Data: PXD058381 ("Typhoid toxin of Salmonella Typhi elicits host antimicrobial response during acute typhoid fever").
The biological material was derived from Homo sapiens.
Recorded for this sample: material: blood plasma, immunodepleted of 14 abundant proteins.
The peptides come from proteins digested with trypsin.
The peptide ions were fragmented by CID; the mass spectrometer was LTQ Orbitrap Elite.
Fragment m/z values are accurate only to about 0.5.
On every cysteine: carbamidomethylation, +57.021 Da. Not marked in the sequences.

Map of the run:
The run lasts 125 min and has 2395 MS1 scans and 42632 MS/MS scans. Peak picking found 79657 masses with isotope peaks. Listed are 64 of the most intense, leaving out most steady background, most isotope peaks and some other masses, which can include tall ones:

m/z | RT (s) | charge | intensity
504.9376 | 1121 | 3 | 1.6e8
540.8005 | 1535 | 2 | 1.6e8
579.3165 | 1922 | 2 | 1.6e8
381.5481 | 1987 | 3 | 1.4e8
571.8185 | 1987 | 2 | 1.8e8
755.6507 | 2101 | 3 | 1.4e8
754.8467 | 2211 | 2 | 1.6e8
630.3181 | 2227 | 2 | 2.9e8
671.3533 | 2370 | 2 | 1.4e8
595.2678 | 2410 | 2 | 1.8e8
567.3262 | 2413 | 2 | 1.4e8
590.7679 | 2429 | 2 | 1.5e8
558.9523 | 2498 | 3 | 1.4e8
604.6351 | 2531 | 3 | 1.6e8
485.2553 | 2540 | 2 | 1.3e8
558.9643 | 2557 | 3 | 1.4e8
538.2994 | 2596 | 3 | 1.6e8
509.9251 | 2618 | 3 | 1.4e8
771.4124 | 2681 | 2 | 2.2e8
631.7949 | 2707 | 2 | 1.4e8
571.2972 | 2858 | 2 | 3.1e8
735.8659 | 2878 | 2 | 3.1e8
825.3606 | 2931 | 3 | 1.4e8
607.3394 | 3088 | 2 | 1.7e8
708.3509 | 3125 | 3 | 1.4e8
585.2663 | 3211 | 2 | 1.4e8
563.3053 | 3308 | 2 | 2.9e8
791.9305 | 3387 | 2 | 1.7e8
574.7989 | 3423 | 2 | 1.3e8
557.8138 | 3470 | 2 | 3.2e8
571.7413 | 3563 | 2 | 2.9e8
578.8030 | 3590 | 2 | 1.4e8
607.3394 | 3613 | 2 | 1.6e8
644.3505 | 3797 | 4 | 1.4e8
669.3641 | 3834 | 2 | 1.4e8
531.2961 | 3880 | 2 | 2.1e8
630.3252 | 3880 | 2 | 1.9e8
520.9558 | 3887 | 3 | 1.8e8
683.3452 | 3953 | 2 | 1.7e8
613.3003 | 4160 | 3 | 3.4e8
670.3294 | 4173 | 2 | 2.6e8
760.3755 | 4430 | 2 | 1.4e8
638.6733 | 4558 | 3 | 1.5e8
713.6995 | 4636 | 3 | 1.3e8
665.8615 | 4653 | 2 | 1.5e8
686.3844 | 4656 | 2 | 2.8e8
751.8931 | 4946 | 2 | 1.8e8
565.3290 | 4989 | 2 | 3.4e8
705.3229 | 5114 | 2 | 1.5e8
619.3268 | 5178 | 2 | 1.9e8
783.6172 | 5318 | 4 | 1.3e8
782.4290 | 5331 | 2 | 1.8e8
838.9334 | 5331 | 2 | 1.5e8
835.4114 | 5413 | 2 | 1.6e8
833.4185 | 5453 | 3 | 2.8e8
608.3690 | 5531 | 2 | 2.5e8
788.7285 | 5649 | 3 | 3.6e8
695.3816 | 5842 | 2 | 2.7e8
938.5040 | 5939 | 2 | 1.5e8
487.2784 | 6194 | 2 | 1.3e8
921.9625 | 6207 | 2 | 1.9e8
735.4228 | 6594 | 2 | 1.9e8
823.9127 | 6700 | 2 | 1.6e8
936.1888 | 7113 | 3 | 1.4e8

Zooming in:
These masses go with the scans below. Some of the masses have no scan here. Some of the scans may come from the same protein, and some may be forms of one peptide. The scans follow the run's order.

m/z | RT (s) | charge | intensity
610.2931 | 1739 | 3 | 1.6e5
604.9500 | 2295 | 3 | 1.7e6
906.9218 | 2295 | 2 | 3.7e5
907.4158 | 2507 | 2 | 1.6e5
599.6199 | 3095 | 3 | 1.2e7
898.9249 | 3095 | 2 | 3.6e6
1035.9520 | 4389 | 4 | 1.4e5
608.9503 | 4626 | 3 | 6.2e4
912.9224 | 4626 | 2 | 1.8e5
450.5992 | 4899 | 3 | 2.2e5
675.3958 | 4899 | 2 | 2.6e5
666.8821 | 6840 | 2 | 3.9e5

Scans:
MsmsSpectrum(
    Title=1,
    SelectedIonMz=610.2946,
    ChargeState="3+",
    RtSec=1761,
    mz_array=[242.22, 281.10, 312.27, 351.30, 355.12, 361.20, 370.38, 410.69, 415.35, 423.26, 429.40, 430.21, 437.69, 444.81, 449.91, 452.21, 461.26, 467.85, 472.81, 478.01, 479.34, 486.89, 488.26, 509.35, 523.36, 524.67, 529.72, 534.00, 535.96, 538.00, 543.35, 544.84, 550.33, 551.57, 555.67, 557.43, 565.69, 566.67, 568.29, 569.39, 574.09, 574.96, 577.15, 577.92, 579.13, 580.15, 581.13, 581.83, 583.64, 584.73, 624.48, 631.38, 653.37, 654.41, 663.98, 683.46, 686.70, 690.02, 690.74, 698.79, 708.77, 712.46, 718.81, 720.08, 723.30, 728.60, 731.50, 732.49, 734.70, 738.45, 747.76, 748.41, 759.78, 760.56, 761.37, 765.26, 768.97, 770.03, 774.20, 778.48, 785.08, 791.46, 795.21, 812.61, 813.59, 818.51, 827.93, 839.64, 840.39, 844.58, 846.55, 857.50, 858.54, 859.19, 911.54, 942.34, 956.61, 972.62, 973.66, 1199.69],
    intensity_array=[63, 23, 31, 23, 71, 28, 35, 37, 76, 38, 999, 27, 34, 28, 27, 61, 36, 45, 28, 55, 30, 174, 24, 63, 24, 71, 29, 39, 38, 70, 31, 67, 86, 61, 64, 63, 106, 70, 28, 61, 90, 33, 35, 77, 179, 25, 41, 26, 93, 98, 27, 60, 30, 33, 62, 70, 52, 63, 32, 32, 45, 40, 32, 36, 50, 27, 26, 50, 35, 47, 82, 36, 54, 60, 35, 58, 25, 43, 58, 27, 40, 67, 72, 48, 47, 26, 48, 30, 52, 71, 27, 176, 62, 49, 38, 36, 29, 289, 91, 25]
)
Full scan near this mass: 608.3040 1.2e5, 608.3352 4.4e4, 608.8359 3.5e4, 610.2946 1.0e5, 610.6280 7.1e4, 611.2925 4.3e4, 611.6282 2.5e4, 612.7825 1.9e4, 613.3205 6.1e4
What each peak is: [(242.22, "b3"), (370.38, "b4"), (429.40, "y7++ or a5"), (486.89, "b9++"), (550.33, "y4"), (574.09, "y9++"), (583.64, "b11++"), (683.46, "b7"), (760.56, "y6"), (761.37, "y6 isotope"), (812.61, "b8"), (857.50, "y7"), (858.54, "y7 isotope"), (972.62, "b9"), (973.66, "b9 isotope")]
Proposed peptide: GALKSPEECPPLCSQR
Assignment confidence: high, 99%

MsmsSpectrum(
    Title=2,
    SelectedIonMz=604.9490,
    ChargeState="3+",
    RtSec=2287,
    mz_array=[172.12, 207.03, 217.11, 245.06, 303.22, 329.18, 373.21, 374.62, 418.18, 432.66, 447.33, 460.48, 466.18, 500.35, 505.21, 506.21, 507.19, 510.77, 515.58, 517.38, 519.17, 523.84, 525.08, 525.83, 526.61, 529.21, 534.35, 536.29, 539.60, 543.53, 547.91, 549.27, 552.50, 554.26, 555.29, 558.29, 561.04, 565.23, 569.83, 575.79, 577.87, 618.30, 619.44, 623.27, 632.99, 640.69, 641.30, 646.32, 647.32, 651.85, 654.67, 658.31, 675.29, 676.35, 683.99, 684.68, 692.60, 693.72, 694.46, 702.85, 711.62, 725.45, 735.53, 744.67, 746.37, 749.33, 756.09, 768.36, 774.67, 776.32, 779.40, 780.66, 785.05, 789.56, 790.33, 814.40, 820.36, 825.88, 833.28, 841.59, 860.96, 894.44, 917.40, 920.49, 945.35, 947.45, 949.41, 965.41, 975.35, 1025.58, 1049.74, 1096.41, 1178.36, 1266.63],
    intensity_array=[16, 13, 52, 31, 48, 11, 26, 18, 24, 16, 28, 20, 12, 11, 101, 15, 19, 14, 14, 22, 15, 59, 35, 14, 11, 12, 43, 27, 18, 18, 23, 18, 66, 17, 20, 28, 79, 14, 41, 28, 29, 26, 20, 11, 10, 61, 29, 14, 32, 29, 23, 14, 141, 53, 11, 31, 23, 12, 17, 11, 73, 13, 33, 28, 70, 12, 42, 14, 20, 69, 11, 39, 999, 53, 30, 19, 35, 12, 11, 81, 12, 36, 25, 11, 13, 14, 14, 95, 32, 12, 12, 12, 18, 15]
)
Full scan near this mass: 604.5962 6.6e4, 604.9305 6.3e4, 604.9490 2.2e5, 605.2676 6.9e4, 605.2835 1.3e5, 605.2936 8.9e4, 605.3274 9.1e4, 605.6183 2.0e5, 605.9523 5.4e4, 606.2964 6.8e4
What each peak is: [(217.11, "a2"), (245.06, "b2"), (303.22, "y2"), (418.18, "y3"), (447.33, "y8++"), (505.21, "y4"), (506.21, "y4 isotope"), (534.35, "b9++"), (569.83, "b10++"), (675.29, "y6"), (676.35, "y6 isotope"), (746.37, "y7"), (756.09, "b14++"), (785.05, "y14++"), (841.59, "y15++")]
Proposed peptide: MLFDKNGNM(+15.99)AGISDQR
Assignment confidence: high, 99%

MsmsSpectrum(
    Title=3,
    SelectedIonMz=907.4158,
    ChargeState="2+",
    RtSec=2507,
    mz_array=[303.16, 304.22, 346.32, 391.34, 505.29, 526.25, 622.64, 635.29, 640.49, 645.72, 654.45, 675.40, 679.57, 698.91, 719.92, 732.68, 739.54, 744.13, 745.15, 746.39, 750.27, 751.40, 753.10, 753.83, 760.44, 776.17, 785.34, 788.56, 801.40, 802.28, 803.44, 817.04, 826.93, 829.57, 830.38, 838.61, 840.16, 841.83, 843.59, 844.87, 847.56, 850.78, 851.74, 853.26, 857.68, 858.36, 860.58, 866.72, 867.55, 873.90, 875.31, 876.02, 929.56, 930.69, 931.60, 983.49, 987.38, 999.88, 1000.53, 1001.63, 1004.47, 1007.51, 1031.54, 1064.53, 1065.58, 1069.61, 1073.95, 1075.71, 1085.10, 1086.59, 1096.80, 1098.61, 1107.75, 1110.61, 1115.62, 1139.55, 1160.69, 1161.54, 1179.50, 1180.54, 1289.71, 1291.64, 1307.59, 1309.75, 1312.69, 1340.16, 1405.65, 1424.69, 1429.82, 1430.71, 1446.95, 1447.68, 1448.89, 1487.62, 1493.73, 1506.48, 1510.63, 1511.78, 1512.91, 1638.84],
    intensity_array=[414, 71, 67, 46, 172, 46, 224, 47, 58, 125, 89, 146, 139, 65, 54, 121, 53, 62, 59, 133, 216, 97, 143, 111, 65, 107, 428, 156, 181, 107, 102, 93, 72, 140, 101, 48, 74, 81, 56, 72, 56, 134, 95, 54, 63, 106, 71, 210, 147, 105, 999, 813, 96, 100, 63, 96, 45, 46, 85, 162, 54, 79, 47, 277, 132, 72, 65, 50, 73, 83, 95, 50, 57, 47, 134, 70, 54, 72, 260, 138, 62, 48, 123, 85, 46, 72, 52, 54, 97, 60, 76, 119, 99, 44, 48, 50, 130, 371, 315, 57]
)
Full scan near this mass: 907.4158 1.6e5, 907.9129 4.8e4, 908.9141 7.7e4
Relative to scan 2, the neutral mass is about 0.99 Da heavier. Shared peaks include scan 2's y2, y4, y6, y7, y14++ and y15++.
What each peak is: [(303.16, "y2"), (505.29, "y4"), (635.29, "b5"), (654.45, "y12++"), (675.40, "y6"), (746.39, "y7"), (750.27, "b6"), (751.40, "b6 isotope"), (785.34, "y14++"), (841.83, "y15++"), (1007.51, "y9"), (1064.53, "y10"), (1065.58, "y10 isotope"), (1139.55, "b10"), (1161.54, "y11-H2O"), (1179.50, "y11"), (1180.54, "y11 isotope"), (1289.71, "y12-H2O"), (1291.64, "b12-H2O"), (1307.59, "y12"), (1309.75, "b12"), (1405.65, "y13-NH3"), (1493.73, "b14-H2O"), (1511.78, "b14"), (1512.91, "b14 isotope")]
Proposed peptide: MLFDKN(+0.98)GNM(+15.99)AGISDQR
Assignment confidence: high, 99%

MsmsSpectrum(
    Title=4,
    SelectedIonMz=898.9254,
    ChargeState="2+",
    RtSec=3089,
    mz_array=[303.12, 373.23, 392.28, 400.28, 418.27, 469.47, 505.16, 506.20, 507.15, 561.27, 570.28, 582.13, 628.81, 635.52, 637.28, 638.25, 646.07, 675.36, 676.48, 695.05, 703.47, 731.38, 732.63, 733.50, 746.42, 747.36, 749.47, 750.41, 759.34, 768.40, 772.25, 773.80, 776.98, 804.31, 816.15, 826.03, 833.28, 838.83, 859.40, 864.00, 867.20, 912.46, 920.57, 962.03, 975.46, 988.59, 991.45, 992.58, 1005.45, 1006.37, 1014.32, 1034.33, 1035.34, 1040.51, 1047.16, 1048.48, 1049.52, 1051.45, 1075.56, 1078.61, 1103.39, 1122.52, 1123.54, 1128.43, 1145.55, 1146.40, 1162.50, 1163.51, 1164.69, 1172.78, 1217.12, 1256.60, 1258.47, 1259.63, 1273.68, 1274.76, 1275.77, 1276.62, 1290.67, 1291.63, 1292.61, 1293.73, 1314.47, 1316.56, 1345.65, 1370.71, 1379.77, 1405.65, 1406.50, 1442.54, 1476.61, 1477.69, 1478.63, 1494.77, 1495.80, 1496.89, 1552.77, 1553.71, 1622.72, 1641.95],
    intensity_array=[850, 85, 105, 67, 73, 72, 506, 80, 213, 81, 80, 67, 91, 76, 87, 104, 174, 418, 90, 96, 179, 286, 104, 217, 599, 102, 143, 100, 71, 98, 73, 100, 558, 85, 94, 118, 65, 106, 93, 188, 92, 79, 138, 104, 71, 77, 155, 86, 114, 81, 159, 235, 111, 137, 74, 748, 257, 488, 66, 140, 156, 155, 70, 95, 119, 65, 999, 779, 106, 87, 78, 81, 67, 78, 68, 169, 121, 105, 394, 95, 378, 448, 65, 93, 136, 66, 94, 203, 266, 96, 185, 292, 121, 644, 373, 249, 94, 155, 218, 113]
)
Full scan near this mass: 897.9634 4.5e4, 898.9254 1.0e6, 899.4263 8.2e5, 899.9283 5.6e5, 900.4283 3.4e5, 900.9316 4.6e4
Against scan 2, this peptide measures about 15.99 Da lighter. The peaks in common include scan 2's y2, y3, y4, y6 and y7. Shifted by that mass, divided by the ion's charge: scan 2's y14++ to 776.98, y15++ to 833.28.
What each peak is: [(303.12, "y2"), (392.28, "b3"), (400.28, "y3-H2O"), (418.27, "y3"), (505.16, "y4"), (506.20, "y4 isotope"), (507.15, "b4"), (646.07, "y12++"), (675.36, "y6"), (676.48, "y6 isotope"), (703.47, "y13++"), (731.38, "b6-H2O"), (746.42, "y7"), (747.36, "y7 isotope"), (749.47, "b6"), (776.98, "y14++"), (833.28, "y15++"), (859.40, "y8-H2O"), (991.45, "y9"), (992.58, "y9 isotope"), (1048.48, "y10"), (1049.52, "y10 isotope"), (1051.45, "b9"), (1122.52, "b10"), (1123.54, "b10 isotope"), (1162.50, "y11"), (1163.51, "y11 isotope"), (1273.68, "y12-NH3"), (1290.67, "y12"), (1291.63, "y12 isotope"), (1292.61, "b12"), (1379.77, "b13"), (1405.65, "y13"), (1476.61, "b14-H2O"), (1477.69, "b14-NH3"), (1478.63, "b14-NH3 isotope"), (1494.77, "b14"), (1495.80, "b14 isotope"), (1552.77, "y14"), (1622.72, "b15")]
Proposed peptide: MLFDKNGNMAGISDQR
Assignment confidence: high, 99%

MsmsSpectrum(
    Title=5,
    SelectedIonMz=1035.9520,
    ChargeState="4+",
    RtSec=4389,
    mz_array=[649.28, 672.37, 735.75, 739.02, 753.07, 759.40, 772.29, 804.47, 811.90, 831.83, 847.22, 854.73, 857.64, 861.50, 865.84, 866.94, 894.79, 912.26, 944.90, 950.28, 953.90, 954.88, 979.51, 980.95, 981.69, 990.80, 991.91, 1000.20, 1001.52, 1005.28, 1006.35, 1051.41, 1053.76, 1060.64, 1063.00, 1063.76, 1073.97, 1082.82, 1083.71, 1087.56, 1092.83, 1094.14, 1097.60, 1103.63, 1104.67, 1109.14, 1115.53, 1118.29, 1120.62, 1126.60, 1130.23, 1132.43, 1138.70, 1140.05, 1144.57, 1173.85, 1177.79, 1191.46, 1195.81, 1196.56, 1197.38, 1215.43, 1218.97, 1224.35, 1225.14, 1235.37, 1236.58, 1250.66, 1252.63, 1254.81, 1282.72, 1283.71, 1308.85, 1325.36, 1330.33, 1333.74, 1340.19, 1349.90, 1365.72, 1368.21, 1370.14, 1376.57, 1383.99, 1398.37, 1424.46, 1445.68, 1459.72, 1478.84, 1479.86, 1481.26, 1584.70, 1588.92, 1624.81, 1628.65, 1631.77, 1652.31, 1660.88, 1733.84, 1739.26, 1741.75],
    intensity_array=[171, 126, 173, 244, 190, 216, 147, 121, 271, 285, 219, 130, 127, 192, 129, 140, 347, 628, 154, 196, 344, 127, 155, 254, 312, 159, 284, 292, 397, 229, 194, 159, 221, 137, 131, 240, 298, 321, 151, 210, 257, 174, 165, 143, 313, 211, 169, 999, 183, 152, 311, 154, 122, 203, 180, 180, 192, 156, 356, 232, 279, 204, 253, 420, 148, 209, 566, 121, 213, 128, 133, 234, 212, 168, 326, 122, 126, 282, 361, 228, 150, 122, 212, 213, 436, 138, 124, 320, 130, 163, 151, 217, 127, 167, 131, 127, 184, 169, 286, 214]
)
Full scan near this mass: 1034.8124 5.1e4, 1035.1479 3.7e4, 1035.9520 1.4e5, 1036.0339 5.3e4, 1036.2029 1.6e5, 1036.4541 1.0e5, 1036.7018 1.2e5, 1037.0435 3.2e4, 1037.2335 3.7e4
What each peak is: [(804.47, "y7"), (811.90, "b13++"), (861.50, "y8"), (953.90, "y18++"), (1053.76, "b18++"), (1120.62, "y11"), (1138.70, "y21++"), (1195.81, "y22++"), (1224.35, "y23++"), (1624.81, "y15")]
Proposed peptide: QLYDHMIDDSMICAGNLQKPGQDTCQGDSGGPLTCEK at M+1
Assignment confidence: low, 40%
Runners-up: QLYDHMIDDSMICAGN(+0.98)LQKPGQDTCQGDSGGPLTCEK [very low, 15%]

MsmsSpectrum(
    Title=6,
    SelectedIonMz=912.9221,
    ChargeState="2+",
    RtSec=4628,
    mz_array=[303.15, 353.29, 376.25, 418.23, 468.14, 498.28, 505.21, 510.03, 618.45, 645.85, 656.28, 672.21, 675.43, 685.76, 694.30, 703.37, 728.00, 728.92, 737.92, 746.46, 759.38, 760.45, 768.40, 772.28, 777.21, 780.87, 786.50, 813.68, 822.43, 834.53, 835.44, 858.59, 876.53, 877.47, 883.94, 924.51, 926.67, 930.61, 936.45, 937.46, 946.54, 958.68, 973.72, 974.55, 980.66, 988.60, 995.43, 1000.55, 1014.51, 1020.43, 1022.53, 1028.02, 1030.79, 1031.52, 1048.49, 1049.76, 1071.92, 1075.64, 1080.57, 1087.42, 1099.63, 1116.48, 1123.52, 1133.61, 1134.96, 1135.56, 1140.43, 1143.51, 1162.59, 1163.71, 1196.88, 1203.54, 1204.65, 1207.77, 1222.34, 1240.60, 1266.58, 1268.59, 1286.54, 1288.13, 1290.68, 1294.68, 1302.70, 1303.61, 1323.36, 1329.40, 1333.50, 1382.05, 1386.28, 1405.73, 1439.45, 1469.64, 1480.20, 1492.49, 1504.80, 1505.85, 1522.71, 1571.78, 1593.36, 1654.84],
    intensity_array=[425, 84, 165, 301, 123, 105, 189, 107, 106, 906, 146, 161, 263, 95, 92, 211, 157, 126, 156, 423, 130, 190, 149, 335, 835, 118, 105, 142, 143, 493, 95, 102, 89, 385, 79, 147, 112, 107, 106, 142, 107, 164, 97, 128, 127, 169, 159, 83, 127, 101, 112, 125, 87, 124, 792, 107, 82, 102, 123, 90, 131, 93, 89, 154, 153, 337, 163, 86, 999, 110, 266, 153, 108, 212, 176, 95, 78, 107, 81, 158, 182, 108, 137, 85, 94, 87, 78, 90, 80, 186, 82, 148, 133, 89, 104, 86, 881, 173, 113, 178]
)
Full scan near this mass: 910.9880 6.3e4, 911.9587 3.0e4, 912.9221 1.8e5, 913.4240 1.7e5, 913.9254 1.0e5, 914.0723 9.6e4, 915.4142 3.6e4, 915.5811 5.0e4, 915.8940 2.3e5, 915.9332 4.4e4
Compared with scan 4, the neutral mass is about 27.99 Da heavier. Shared peaks include scan 4's y6, y7, y10, y11, y12, y12++, y13 and y13++. Moved by the same mass: that scan's b14 to 1522.71.
What each peak is: [(303.15, "y2"), (418.23, "y3"), (505.21, "y4"), (618.45, "y5"), (645.85, "y12++"), (675.43, "y6"), (703.37, "y13++"), (746.46, "y7"), (759.38, "b6-H2O"), (760.45, "b6-NH3"), (777.21, "y14++ or b6"), (834.53, "b7"), (835.44, "b7 isotope"), (877.47, "y8"), (1031.52, "y10-NH3"), (1048.49, "y10"), (1162.59, "y11"), (1163.71, "y11 isotope"), (1290.68, "y12"), (1302.70, "b12-H2O"), (1405.73, "y13"), (1504.80, "b14-H2O"), (1505.85, "b14-H2O isotope"), (1522.71, "b14")]
Proposed peptide: (+27.99)-MLFDKNGNMAGISDQR
Assignment confidence: fairly high, 85%

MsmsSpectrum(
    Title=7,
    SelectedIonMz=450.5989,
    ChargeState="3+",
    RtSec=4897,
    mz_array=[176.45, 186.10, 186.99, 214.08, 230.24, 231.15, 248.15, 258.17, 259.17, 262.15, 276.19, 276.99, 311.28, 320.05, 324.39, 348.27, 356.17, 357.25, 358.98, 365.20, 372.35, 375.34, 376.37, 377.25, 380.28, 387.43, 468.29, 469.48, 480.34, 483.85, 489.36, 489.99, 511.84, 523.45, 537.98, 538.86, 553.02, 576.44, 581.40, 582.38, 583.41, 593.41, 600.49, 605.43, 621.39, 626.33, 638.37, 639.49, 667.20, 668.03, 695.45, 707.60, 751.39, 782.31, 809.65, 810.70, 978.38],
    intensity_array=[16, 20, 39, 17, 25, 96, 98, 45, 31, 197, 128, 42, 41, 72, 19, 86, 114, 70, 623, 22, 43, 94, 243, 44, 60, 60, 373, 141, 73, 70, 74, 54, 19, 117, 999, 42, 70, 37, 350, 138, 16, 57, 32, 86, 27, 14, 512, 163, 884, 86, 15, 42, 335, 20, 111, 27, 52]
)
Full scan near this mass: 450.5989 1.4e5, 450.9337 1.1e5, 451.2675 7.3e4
What each peak is: [(230.24, "y2-H2O"), (231.15, "y2-NH3"), (248.15, "y2"), (258.17, "b2-H2O"), (262.15, "y4++"), (276.19, "b2"), (356.17, "b3-NH3"), (358.98, "y9+++"), (376.37, "y3 or y6++"), (468.29, "b4-H2O"), (469.48, "b4-H2O isotope"), (489.36, "y8++"), (523.45, "y4"), (537.98, "y9++"), (581.40, "b5-H2O"), (582.38, "b5-H2O isotope"), (621.39, "y5-NH3"), (638.37, "y5"), (639.49, "y5 isotope"), (751.39, "y6")]
Proposed peptide: QFPILLDFKTK
Assignment confidence: high, 99%

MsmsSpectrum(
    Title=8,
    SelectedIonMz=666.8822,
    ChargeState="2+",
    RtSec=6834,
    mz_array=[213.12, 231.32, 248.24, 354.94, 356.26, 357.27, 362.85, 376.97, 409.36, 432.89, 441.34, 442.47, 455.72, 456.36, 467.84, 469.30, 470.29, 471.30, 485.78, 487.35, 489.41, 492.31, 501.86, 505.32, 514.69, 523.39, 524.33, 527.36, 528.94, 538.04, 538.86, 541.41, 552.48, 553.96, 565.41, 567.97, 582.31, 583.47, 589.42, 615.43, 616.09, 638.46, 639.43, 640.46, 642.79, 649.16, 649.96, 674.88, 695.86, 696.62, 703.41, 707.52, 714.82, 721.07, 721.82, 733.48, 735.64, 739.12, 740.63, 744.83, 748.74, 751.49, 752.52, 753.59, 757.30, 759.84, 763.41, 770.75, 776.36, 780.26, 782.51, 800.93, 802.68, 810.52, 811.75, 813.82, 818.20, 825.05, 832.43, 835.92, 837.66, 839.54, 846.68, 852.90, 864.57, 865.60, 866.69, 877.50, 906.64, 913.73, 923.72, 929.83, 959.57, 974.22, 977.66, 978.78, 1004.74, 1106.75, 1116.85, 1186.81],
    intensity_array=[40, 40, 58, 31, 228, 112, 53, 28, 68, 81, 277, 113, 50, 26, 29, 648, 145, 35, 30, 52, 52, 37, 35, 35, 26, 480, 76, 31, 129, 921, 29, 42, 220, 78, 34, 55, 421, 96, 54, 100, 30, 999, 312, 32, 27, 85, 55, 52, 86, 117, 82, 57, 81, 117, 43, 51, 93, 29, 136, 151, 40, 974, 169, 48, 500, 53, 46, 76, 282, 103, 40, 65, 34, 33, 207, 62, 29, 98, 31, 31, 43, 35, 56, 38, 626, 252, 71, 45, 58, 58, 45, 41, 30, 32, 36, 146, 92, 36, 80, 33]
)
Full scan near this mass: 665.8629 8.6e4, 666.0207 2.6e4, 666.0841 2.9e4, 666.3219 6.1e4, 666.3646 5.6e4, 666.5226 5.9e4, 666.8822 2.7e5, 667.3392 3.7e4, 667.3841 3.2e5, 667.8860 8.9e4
Relative to scan 7, this peptide measures about 17.03 Da lighter. Shared peaks include that scan's y2, y4, y5, y6 and y9++.
What each peak is: [(248.24, "y2"), (356.26, "b3"), (432.89, "y7++"), (441.34, "a4"), (469.30, "b4"), (470.29, "b4 isotope"), (505.32, "y4-H2O"), (523.39, "y4"), (524.33, "y4 isotope"), (528.94, "y9-H2O++"), (538.04, "y9++"), (565.41, "b5-NH3"), (582.31, "b5"), (583.47, "b5 isotope"), (638.46, "y5"), (639.43, "y5 isotope"), (733.48, "y6-H2O"), (751.49, "y6"), (752.52, "y6 isotope"), (782.51, "a7"), (810.52, "b7"), (864.57, "y7"), (865.60, "y7 isotope"), (959.57, "y8-H2O"), (977.66, "y8"), (1186.81, "b10")]
Proposed peptide: (-17.03)-QFPILLDFKTK
Assignment confidence: high, 99%

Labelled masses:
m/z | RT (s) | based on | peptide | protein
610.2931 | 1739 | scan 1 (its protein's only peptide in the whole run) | GALKSPEECPPLCSQR | MEGF8 (rests on one peptide)
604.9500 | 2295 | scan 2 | MLFDKNGNM(+15.99)AGISDQR | SERPIND1
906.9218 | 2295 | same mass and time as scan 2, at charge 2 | MLFDKNGNM(+15.99)AGISDQR | SERPIND1
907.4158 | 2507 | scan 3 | MLFDKN(+0.98)GNM(+15.99)AGISDQR | SERPIND1
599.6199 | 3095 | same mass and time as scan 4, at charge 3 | MLFDKNGNMAGISDQR | SERPIND1
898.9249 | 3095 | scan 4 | MLFDKNGNMAGISDQR | SERPIND1
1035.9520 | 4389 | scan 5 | QLYDHMIDDSMICAGNLQKPGQDTCQGDSGGPLTCEK at M+1 (only a guess) | HABP2, if the peptide is right
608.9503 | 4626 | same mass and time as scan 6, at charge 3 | (+27.99)-MLFDKNGNMAGISDQR | SERPIND1
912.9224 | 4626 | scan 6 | (+27.99)-MLFDKNGNMAGISDQR | SERPIND1
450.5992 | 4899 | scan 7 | QFPILLDFKTK | SERPIND1
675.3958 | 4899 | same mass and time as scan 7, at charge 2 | QFPILLDFKTK | SERPIND1
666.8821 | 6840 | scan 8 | (-17.03)-QFPILLDFKTK | SERPIND1

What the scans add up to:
- Scans 2, 3, 4, 6, 7 and 8: 2 peptides of Heparin cofactor 2 (SERPIND1, P05546). These scans cover residues 229-239 and 416-431 of its 499 residues.